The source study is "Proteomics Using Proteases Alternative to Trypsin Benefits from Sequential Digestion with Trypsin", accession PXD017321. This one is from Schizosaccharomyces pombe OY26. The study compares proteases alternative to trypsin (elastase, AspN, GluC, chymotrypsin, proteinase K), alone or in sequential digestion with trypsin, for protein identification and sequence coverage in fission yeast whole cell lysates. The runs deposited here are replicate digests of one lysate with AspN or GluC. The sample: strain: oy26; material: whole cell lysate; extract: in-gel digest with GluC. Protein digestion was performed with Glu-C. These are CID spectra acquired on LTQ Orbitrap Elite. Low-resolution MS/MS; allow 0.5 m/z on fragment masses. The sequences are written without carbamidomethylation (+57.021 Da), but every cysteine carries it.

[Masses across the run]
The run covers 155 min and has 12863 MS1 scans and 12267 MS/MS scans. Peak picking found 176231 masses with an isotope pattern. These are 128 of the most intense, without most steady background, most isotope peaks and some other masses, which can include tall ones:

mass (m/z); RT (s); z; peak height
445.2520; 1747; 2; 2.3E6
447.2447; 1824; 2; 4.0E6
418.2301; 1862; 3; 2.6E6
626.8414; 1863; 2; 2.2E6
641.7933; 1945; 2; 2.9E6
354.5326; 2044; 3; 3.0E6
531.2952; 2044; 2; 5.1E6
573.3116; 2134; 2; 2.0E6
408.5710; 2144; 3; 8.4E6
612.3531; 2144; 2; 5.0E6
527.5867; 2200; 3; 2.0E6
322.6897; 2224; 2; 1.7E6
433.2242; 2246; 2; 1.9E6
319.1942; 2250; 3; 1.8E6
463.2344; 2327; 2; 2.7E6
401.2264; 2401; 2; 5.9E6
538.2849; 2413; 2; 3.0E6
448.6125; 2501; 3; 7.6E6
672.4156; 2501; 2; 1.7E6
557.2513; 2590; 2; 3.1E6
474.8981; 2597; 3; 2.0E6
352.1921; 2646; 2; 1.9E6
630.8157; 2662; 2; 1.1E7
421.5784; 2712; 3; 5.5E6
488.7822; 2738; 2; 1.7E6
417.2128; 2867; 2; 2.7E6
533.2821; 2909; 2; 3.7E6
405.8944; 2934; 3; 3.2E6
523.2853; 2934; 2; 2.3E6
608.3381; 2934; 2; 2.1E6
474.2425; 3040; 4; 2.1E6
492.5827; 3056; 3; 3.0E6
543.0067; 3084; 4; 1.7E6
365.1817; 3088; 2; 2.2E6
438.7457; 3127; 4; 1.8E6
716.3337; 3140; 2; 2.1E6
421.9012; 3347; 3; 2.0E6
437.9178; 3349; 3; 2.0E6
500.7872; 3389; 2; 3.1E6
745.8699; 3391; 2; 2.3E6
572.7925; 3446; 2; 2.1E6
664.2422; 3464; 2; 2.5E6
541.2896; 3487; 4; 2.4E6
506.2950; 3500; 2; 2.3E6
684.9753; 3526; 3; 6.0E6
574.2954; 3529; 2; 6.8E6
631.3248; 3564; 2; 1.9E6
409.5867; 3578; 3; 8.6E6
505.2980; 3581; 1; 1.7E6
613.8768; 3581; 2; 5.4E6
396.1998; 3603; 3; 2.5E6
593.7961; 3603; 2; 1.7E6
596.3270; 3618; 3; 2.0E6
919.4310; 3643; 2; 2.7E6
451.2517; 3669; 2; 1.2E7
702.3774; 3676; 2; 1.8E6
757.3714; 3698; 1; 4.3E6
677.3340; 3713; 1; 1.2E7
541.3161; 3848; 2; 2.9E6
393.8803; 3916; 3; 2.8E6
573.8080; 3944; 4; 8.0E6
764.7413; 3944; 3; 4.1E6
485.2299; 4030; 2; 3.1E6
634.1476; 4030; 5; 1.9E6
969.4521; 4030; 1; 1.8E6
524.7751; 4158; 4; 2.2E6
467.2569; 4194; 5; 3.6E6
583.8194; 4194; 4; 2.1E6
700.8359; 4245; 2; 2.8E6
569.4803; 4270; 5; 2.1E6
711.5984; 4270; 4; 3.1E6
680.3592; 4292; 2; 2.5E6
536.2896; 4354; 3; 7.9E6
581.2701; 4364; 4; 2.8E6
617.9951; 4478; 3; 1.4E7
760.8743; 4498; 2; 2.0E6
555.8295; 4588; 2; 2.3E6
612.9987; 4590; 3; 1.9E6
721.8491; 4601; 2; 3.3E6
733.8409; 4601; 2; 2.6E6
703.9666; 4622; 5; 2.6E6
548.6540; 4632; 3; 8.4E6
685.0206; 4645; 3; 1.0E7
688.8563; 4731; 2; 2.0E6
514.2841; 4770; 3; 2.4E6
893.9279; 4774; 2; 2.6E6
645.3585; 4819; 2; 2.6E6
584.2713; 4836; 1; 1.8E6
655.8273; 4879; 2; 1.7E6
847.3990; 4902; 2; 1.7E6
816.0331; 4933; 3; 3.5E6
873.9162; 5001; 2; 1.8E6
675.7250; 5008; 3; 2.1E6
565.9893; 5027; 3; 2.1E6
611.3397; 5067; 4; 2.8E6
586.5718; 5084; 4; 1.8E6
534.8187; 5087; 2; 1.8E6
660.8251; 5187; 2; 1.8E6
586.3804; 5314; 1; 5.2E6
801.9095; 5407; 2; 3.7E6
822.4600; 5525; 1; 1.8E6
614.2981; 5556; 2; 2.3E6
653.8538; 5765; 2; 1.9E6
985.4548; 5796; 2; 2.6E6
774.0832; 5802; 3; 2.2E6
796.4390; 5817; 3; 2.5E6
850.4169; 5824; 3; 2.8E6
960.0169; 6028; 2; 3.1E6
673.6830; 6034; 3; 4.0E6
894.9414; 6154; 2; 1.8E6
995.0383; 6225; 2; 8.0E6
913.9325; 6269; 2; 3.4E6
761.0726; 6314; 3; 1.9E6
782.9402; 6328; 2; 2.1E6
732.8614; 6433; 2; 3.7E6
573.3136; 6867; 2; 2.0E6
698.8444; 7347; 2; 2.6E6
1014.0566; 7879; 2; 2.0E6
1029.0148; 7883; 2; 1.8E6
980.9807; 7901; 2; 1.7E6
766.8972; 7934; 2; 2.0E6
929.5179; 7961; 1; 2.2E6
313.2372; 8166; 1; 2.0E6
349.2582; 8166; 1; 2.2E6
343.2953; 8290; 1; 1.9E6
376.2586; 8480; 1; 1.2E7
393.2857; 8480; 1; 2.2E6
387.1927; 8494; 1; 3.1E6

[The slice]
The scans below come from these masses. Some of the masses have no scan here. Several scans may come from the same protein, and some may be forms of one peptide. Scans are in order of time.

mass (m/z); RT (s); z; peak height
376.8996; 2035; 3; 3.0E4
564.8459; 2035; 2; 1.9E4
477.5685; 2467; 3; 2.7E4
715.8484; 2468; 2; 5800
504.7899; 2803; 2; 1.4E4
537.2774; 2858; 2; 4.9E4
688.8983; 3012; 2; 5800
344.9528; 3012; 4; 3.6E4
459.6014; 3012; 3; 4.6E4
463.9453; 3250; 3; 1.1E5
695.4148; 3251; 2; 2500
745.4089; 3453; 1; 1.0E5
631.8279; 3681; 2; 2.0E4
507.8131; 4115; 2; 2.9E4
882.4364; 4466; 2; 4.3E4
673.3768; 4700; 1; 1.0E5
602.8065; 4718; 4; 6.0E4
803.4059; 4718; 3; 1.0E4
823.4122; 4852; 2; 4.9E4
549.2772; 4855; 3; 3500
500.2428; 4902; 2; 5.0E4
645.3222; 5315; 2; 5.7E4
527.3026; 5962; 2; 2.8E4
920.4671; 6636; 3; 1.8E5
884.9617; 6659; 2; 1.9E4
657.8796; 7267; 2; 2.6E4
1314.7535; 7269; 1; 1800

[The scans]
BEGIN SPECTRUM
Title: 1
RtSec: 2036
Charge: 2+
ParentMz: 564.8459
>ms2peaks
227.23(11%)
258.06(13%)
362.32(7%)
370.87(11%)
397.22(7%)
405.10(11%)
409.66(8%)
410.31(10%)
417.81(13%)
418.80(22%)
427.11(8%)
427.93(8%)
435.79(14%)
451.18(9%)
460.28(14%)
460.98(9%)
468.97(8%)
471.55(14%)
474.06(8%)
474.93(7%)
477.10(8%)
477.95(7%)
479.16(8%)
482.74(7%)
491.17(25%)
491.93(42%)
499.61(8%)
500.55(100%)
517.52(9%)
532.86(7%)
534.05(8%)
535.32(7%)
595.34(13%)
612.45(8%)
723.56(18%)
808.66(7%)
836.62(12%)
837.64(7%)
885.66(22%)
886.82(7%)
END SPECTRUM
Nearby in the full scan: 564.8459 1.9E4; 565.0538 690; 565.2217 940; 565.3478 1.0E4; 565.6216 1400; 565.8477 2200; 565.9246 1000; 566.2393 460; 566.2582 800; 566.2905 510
Fragment assignments: 885.66 y7 | 723.56 b6-NH3 | 595.34 b5-NH3 | 836.62 b7-NH3 | 227.23 b2-NH3 | 370.87 b6²⁺ | 517.52 y4 | 612.45 b5 | 886.82 y7 13C | 837.64 b7-NH3 13C
Possible sequences:
1. SRLVRKIQE [90%]
From: Mitochondrial import inner membrane translocase subunit tim44 (tim44, O60084)

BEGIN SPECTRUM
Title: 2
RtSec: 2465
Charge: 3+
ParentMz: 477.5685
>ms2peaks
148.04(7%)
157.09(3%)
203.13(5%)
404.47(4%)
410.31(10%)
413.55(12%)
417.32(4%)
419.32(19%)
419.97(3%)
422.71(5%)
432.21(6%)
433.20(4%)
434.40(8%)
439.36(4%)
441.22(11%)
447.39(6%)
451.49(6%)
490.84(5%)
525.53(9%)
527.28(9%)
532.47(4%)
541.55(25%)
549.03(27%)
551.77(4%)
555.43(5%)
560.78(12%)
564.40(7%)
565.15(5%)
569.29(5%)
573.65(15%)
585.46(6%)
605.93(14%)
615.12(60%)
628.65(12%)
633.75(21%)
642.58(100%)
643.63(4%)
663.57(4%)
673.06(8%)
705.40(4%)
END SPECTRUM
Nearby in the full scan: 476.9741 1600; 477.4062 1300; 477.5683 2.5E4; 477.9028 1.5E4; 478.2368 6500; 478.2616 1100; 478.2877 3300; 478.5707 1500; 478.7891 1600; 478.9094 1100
Fragment assignments: 642.58 b11²⁺ | 615.12 y10²⁺ | 633.75 b11-H2O²⁺ or b11-NH3²⁺ | 605.93 y10-H2O²⁺ | 560.78 b10²⁺ | 410.31 y10³⁺ | 525.53 b9²⁺ | 148.04 y1 | 564.40 y9²⁺ | 490.84 y8²⁺ | 203.13 b2
Possible sequences:
1. SDTFKKARDAYE [98%]
From: Mitochondrial import inner membrane translocase subunit tim44 (tim44, O60084)

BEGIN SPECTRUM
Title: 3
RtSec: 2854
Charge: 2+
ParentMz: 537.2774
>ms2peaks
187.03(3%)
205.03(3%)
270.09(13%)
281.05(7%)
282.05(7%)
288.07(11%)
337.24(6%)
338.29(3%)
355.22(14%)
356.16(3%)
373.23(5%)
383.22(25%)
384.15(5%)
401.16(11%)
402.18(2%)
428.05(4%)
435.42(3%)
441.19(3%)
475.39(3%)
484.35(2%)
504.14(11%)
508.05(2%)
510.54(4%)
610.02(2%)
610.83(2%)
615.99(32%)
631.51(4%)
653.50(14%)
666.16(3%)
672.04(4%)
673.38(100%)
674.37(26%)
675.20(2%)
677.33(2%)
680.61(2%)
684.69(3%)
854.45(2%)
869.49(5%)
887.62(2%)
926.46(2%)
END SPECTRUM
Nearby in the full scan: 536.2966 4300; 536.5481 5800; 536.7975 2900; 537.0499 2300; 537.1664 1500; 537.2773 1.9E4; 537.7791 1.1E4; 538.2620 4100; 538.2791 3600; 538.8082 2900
Fragment assignments: 673.38 y7 | 674.37 y7 13C | 383.22 b4-H2O | 355.22 b7-H2O²⁺ | 270.09 b3-H2O | 288.07 b3 | 401.16 b4 | 337.24 y7²⁺ | 373.23 a4 | 475.39 y5 | 205.03 y2 | 926.46 b10 | 402.18 b4 13C | 887.62 y9
Possible sequences:
1. GETIPTKAAGE [99%]
From: ATP synthase subunit H, mitochondrial (atp14, O59673)

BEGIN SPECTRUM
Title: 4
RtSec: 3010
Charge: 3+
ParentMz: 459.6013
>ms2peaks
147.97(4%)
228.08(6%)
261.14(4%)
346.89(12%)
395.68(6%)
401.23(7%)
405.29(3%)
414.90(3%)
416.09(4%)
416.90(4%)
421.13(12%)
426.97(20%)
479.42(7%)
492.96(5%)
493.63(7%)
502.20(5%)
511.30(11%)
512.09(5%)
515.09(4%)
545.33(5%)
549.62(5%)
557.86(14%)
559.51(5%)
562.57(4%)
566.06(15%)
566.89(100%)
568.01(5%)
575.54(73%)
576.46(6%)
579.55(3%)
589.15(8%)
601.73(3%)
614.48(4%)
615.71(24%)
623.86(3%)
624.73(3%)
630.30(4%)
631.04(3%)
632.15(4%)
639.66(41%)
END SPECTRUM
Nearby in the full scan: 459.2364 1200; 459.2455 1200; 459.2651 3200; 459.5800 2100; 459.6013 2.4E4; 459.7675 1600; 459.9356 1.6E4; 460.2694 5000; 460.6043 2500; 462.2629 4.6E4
Fragment assignments: 575.54 y9²⁺ | 639.66 y10²⁺ | 615.71 b10²⁺ | 426.97 y10³⁺ | 346.89 y5²⁺ | 511.30 y8²⁺ | 228.08 b2 | 147.97 y1 | 261.14 y2
Possible sequences:
1. VKQTLDRKFLE [99%]
From: Probable glutamine--tRNA ligase (qrs1, Q9Y7Y8)

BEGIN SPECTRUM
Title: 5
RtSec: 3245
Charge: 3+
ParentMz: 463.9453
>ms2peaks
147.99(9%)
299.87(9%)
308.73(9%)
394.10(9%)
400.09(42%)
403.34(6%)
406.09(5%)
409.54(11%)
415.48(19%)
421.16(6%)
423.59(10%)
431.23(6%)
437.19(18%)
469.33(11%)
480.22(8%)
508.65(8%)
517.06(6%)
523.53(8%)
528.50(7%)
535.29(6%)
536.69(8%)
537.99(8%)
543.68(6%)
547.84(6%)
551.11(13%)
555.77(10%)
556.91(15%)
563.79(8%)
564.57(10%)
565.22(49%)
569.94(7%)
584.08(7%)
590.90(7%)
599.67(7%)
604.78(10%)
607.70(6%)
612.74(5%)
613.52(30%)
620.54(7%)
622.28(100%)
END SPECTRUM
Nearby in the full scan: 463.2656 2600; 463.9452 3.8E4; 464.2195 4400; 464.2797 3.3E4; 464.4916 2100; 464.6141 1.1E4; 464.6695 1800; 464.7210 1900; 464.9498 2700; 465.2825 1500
Fragment assignments: 622.28 b11²⁺ | 565.22 b10²⁺ | 469.33 b4 | 423.59 b7²⁺ | 147.99 y1 | 308.73 b5²⁺ | 508.65 b9²⁺
Possible sequences:
1. LRAKFTKIGLNE [99%]
From: Probable glutamine--tRNA ligase (qrs1, Q9Y7Y8)

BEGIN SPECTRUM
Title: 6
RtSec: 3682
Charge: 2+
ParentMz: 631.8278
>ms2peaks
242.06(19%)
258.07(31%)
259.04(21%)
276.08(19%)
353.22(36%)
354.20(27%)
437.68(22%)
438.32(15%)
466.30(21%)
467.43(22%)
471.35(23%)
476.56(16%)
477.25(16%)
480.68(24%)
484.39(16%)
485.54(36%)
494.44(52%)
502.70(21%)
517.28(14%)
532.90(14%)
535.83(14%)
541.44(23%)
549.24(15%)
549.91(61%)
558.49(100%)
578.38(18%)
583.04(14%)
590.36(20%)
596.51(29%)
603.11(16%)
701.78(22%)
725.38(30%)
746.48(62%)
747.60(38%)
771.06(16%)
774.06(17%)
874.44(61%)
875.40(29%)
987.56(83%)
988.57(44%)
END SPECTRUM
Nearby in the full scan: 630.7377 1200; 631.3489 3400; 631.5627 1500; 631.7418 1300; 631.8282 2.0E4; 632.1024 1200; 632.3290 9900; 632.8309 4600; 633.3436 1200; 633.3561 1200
Fragment assignments: 558.49 b9²⁺ | 987.56 b8 | 746.48 b6 | 874.44 b7 | 494.44 b8²⁺ | 988.57 b8 13C | 747.60 b6 13C | 875.40 b7 13C | 471.35 b4 | 242.06 a2 | 276.08 y2 | 517.28 y4
Possible sequences:
1. LRNSFQQLQE [95%]
From: MICOS complex subunit mic60 (mic60, O59725)

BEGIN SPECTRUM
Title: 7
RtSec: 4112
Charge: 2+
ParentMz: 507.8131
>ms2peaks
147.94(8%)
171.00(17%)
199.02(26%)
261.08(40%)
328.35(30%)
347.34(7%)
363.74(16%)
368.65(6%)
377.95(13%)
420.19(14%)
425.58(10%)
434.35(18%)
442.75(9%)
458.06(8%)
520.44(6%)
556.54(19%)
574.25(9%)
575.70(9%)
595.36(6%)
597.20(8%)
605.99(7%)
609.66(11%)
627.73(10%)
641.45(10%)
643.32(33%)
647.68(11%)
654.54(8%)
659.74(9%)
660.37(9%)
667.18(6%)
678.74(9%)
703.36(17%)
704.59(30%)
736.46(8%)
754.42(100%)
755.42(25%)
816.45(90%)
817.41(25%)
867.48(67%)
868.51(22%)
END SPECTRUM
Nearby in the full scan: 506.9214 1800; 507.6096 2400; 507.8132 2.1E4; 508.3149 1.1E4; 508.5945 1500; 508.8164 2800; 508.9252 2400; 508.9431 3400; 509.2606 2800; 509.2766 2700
Fragment assignments: 754.42 b7 | 816.45 y7 | 867.48 b8 | 261.08 y2 | 199.02 b2 | 755.42 b7 13C | 817.41 y7 13C | 868.51 b8 13C | 434.35 b8²⁺ | 703.36 y6 | 171.00 a2 | 641.45 b6 | 736.46 b7-H2O | 147.94 y1 | 368.65 b7-H2O²⁺
Possible sequences:
1. VVLKNSIIE [99%]
From: Probable glutamine--tRNA ligase (qrs1, Q9Y7Y8)

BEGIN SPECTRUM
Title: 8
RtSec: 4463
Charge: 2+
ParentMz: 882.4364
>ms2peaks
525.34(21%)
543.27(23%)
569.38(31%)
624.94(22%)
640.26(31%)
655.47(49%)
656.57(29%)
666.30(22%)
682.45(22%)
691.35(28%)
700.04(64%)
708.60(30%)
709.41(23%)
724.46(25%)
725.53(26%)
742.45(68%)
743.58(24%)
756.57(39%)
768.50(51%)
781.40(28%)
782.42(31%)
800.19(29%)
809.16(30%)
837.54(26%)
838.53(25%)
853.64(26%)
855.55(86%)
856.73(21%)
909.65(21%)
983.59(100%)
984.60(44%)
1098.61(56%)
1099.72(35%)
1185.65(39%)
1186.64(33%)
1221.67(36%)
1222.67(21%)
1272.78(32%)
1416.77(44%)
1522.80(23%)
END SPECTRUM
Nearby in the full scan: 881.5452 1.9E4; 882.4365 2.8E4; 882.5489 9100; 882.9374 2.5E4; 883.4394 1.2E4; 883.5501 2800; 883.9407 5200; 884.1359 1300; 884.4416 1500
Fragment assignments: 983.59 b9 | 855.55 b8 | 742.45 b7 | 1098.61 b10 | 1416.77 b14 | 984.60 b9 13C | 1185.65 b11 | 1221.67 y12 | 1099.72 b10 13C | 1186.64 b11 13C | 1272.78 b12 | 809.16 b16²⁺ | 781.40 y8 | 837.54 b8-H2O | 725.53 b7-NH3 | 724.46 b7-H2O | 743.58 b7 13C | 543.27 b5 | 1522.80 y15 | 666.30 y7 | 525.34 b5-H2O | 856.73 b8 13C | 1222.67 y12 13C
Possible sequences:
1. LQDSVKALQDSSGSLSE [99%]
From: Mitochondrial import inner membrane translocase subunit tim44 (tim44, O60084)

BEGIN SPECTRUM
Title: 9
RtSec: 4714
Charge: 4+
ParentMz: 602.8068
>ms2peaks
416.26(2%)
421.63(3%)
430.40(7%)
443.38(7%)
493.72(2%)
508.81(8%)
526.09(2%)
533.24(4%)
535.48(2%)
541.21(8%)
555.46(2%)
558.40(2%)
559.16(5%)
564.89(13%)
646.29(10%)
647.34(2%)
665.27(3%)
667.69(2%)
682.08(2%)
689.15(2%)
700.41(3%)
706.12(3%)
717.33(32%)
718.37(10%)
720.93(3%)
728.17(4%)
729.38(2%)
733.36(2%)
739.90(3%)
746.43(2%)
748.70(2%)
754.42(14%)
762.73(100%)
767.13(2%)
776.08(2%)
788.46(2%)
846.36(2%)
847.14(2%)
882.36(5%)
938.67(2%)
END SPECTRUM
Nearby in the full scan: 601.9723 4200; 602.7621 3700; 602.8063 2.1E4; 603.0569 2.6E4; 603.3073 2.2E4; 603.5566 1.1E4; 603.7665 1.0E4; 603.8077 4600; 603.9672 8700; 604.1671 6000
Fragment assignments: 762.73 b12²⁺ | 717.33 y6 | 564.89 b14³⁺ | 718.37 y6 13C | 646.29 y5 | 508.81 b12³⁺ | 533.24 y4 | 700.41 y6-NH3 | 647.34 y5 13C | 746.43 b6 | 846.36 b14²⁺ | 938.67 b16²⁺
Possible sequences:
1. TRLFNNLFKCDNPAALKEQE [90%]
From: Probable glutamine--tRNA ligase (qrs1, Q9Y7Y8)

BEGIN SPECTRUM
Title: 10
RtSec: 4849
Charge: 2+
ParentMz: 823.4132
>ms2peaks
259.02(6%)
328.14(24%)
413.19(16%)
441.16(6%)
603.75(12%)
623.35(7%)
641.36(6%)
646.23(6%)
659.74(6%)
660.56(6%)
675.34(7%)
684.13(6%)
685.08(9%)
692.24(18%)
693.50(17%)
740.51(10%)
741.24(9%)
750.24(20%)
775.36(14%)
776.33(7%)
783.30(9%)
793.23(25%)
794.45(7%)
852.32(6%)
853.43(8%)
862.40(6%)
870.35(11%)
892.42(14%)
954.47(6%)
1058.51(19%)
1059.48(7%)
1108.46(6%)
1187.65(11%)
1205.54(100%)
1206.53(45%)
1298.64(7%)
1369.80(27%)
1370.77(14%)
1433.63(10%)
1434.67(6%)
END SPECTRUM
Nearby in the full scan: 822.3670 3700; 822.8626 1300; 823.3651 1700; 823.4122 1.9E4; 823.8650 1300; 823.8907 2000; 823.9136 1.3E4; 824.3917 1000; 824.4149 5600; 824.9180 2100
Fragment assignments: 1205.54 y11 | 1206.53 y11 13C | 1369.80 b13 | 793.23 y7 | 328.14 b3 | 692.24 y6 | 413.19 a4 | 775.36 y7-H2O | 892.42 y8 | 1370.77 b13 13C | 603.75 y11²⁺ | 1433.63 y13 | 853.43 b8 | 675.34 y6-NH3 | 1298.64 b12 | 954.47 b9 | 1108.46 y10 | 441.16 b4 | 659.74 y12²⁺ | 1434.67 y13 13C | 259.02 y2-H2O
Possible sequences:
1. IVDLPSEVTKDTAEE [99%]
From: MICOS complex subunit mic60 (mic60, O59725)

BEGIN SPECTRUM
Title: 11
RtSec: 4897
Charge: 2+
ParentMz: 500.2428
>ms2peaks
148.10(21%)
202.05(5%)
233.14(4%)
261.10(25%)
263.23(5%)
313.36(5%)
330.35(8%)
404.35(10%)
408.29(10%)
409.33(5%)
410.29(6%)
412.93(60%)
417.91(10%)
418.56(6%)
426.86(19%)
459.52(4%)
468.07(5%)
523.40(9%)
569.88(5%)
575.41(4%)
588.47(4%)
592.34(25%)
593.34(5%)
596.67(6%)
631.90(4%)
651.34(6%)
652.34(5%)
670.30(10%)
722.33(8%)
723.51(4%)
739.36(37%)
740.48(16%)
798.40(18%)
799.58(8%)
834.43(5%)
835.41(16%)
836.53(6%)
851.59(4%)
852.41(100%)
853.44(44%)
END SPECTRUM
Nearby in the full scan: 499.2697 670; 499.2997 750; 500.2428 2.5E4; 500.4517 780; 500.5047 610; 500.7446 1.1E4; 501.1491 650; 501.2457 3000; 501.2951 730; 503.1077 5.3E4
Fragment assignments: 852.41 b7 | 853.44 b7 13C | 739.36 b6 | 592.34 b5 | 261.10 y2 | 148.10 y1 | 426.86 b7²⁺ | 798.40 y6 | 835.41 b7-NH3 | 740.48 b6 13C | 408.29 y3 | 417.91 b7-H2O²⁺ | 670.30 y5 | 523.40 y4 | 799.58 y6 13C | 722.33 b6-NH3 | 836.53 b7-NH3 13C | 202.05 b2 | 834.43 b7-H2O | 593.34 b5 13C | 575.41 b5-NH3 | 723.51 b6-NH3 13C
Possible sequences:
1. SNKFDFLE [99%]
From: ATP synthase subunit H, mitochondrial (atp14, O59673)

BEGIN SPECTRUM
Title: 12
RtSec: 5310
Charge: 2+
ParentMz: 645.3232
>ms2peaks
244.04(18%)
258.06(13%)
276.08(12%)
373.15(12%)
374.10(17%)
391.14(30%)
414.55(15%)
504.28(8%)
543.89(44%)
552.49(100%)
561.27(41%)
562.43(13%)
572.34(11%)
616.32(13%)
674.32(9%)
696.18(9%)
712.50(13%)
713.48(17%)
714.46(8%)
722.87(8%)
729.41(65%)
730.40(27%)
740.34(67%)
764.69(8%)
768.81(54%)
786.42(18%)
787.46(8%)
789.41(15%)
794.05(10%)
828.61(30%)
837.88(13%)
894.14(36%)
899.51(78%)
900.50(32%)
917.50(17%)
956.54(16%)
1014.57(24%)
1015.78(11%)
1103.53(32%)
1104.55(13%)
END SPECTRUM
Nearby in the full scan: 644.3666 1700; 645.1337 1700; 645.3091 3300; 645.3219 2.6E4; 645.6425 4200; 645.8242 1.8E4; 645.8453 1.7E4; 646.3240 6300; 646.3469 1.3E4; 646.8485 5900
Fragment assignments: 552.49 y9²⁺ | 899.51 b8 | 729.41 b6 | 561.27 y5 | 900.50 b8 13C | 1103.53 y9 | 391.14 y3 | 730.40 b6 13C | 1014.57 b9 | 786.42 b7 | 374.10 y3-NH3 | 917.50 y8 | 789.41 y7 | 562.43 y5 13C | 1104.55 y9 13C | 616.32 b5 | 258.06 y2-H2O | 276.08 y2 | 373.15 b3 or y3-H2O | 674.32 y6 | 787.46 b7 13C | 504.28 y4
Possible sequences:
1. SVWKDIGLDQE [99%]
From: MICOS complex subunit mic60 (mic60, O59725)

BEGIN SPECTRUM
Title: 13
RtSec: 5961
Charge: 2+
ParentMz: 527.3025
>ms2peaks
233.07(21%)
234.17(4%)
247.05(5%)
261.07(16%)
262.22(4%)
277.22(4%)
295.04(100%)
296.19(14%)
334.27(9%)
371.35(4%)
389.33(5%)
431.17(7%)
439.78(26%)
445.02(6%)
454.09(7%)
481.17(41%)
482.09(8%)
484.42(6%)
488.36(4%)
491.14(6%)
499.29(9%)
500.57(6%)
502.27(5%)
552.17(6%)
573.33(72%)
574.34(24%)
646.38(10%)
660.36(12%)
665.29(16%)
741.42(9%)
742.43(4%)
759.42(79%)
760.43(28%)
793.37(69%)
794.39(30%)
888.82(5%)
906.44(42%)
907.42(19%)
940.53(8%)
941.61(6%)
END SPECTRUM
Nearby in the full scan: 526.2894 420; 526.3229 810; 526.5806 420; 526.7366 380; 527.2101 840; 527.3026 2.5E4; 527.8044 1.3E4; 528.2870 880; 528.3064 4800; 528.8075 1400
Fragment assignments: 295.04 y2 | 759.42 b7 | 573.33 b5 | 793.37 y7 | 906.44 b8 | 481.17 y4 | 794.39 y7 13C | 760.43 b7 13C | 574.34 b5 13C | 233.07 a2 | 907.42 b8 13C | 261.07 b2 | 665.29 y6 | 660.36 b6 | 741.42 b7-H2O | 482.09 y4 13C | 940.53 y8 | 484.42 b4-H2O | 941.61 y8 13C | 552.17 y5 | 502.27 b4 | 389.33 b3
Possible sequences:
1. LFKLASVFE [99%]
From: MICOS complex subunit mic60 (mic60, O59725)

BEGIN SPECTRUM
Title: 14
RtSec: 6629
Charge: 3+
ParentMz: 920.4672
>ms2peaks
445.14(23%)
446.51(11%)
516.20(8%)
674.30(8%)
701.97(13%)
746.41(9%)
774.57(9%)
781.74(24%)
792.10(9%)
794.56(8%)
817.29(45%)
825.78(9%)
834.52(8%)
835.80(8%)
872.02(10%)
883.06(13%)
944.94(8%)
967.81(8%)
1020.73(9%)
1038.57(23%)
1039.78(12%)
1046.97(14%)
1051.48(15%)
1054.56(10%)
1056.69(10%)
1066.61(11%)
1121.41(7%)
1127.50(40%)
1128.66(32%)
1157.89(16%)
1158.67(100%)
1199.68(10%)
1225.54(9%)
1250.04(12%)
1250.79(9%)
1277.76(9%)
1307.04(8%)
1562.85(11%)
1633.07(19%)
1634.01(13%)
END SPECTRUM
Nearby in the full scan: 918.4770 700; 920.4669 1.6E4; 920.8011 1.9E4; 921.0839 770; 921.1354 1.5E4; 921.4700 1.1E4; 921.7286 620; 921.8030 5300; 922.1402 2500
Fragment assignments: 817.29 y8 | 1127.50 y12 | 1128.66 y12 13C | 781.74 b19²⁺ | 445.14 y4 | 1038.57 b12 | 1157.89 b28²⁺ | 746.41 b18²⁺ | 1277.76 a15 | 1020.73 b25-H2O²⁺ | 516.20 y5 | 1307.04 b31²⁺
Possible sequences:
1. LLLNIGSGAGAAPVAGGAAAPAAADGEAPAEE [60%]
From: Large ribosomal subunit protein P1A (rpp101, P17476), if the peptide is right

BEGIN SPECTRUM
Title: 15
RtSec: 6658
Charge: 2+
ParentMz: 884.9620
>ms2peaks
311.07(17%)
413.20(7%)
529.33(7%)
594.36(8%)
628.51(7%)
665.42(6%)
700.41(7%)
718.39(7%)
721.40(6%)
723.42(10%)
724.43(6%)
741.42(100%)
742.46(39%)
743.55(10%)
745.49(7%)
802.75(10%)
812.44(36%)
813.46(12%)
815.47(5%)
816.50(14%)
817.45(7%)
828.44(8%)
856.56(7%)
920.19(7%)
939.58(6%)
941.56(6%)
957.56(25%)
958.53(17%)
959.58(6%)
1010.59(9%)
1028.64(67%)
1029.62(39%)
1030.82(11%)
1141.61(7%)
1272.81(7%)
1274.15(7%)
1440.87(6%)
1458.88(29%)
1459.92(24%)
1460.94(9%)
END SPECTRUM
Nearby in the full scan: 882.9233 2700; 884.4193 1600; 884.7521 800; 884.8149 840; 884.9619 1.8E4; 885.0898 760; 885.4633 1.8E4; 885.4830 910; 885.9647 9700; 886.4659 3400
Fragment assignments: 741.42 y6 or b6 | 1028.64 y9 or b9 | 812.44 y7 | 1458.88 b13 | 957.56 b8 | 1459.92 b13 13C | 958.53 b8 13C | 311.07 y2 | 813.46 y7 13C | 723.42 b6-H2O or y6-H2O | 1010.59 b9-H2O or y9-H2O | 828.44 b7 | 628.51 b5 | 1272.81 b11 | 1141.61 y10 | 941.56 y8 | 1440.87 b13-H2O | 939.58 b8-H2O
Possible sequences:
1. VLKTWLSEAPFSVYE [99%]
From: Mitochondrial import inner membrane translocase subunit tim44 (tim44, O60084)

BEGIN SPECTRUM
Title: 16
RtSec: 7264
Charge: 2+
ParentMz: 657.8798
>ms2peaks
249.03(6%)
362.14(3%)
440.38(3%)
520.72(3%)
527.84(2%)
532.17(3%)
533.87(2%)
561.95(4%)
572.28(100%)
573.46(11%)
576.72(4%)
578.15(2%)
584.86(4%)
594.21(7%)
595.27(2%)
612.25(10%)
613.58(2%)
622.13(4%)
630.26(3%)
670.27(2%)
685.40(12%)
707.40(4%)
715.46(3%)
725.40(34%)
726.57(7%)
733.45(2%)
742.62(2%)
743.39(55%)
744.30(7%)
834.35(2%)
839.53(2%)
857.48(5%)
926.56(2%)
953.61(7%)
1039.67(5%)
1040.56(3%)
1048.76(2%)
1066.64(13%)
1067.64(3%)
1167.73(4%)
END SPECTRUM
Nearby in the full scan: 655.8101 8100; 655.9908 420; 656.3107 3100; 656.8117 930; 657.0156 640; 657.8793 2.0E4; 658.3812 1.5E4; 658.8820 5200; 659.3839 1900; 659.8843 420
Fragment assignments: 572.28 y5 | 743.39 b8 | 725.40 b8-H2O | 1066.64 b11 | 685.40 y6 | 573.46 y5 13C | 612.25 b7-H2O | 744.30 b8 13C | 953.61 b10 | 726.57 b8-H2O 13C | 249.03 y2 | 857.48 y8 | 1167.73 b12 | 1067.64 b11 13C | 630.26 b7 | 362.14 y3 | 715.46 a8 | 839.53 y8-H2O
Possible sequences:
1. TGLSVTAIPIITE [99%]
From: MICOS complex subunit mic60 (mic60, O59725)

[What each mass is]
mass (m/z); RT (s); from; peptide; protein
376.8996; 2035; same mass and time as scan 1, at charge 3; SRLVRKIQE; tim44
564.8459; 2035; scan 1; SRLVRKIQE; tim44
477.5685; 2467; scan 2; SDTFKKARDAYE; tim44
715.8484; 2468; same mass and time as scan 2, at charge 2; SDTFKKARDAYE; tim44
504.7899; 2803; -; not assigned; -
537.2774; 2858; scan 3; GETIPTKAAGE; atp14
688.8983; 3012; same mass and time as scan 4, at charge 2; VKQTLDRKFLE; qrs1
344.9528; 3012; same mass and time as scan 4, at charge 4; VKQTLDRKFLE; qrs1
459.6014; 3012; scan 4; VKQTLDRKFLE; qrs1
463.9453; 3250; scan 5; LRAKFTKIGLNE; qrs1
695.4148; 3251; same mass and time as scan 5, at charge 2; LRAKFTKIGLNE; qrs1
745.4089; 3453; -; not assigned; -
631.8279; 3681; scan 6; LRNSFQQLQE; mic60
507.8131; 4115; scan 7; VVLKNSIIE; qrs1
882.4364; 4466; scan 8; LQDSVKALQDSSGSLSE; tim44
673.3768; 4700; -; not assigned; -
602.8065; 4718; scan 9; TRLFNNLFKCDNPAALKEQE; qrs1
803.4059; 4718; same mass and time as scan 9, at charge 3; TRLFNNLFKCDNPAALKEQE; qrs1
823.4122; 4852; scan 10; IVDLPSEVTKDTAEE; mic60
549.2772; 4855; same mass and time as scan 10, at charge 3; IVDLPSEVTKDTAEE; mic60
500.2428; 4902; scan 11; SNKFDFLE; atp14
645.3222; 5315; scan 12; SVWKDIGLDQE; mic60
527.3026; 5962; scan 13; LFKLASVFE; mic60
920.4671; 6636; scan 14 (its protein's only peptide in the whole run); LLLNIGSGAGAAPVAGGAAAPAAADGEAPAEE (uncertain); rpp101, if the peptide is right (rests on one peptide)
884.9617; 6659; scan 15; VLKTWLSEAPFSVYE; tim44
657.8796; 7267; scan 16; TGLSVTAIPIITE; mic60
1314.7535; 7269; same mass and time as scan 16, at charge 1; TGLSVTAIPIITE; mic60

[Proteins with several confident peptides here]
- Scans 1, 2, 8 and 15: 4 peptides of Mitochondrial import inner membrane translocase subunit tim44 (tim44, O60084). These scans cover residues 53-81, 222-230 and 308-322 of its 427 residues.
- Scans 3 and 11: 2 peptides of ATP synthase subunit H, mitochondrial (atp14, O59673). These scans cover residues 77-95 of its 103 residues.
- Scans 4, 5, 7 and 9: 4 peptides of Probable glutamine--tRNA ligase (qrs1, Q9Y7Y8). These scans cover residues 8-19, 171-181, 704-723 and 734-742 of its 811 residues.
- Scans 6, 10, 12, 13 and 16: 5 peptides of MICOS complex subunit mic60 (mic60, O59725). These scans cover residues 170-208, 299-307 and 347-356 of its 550 residues.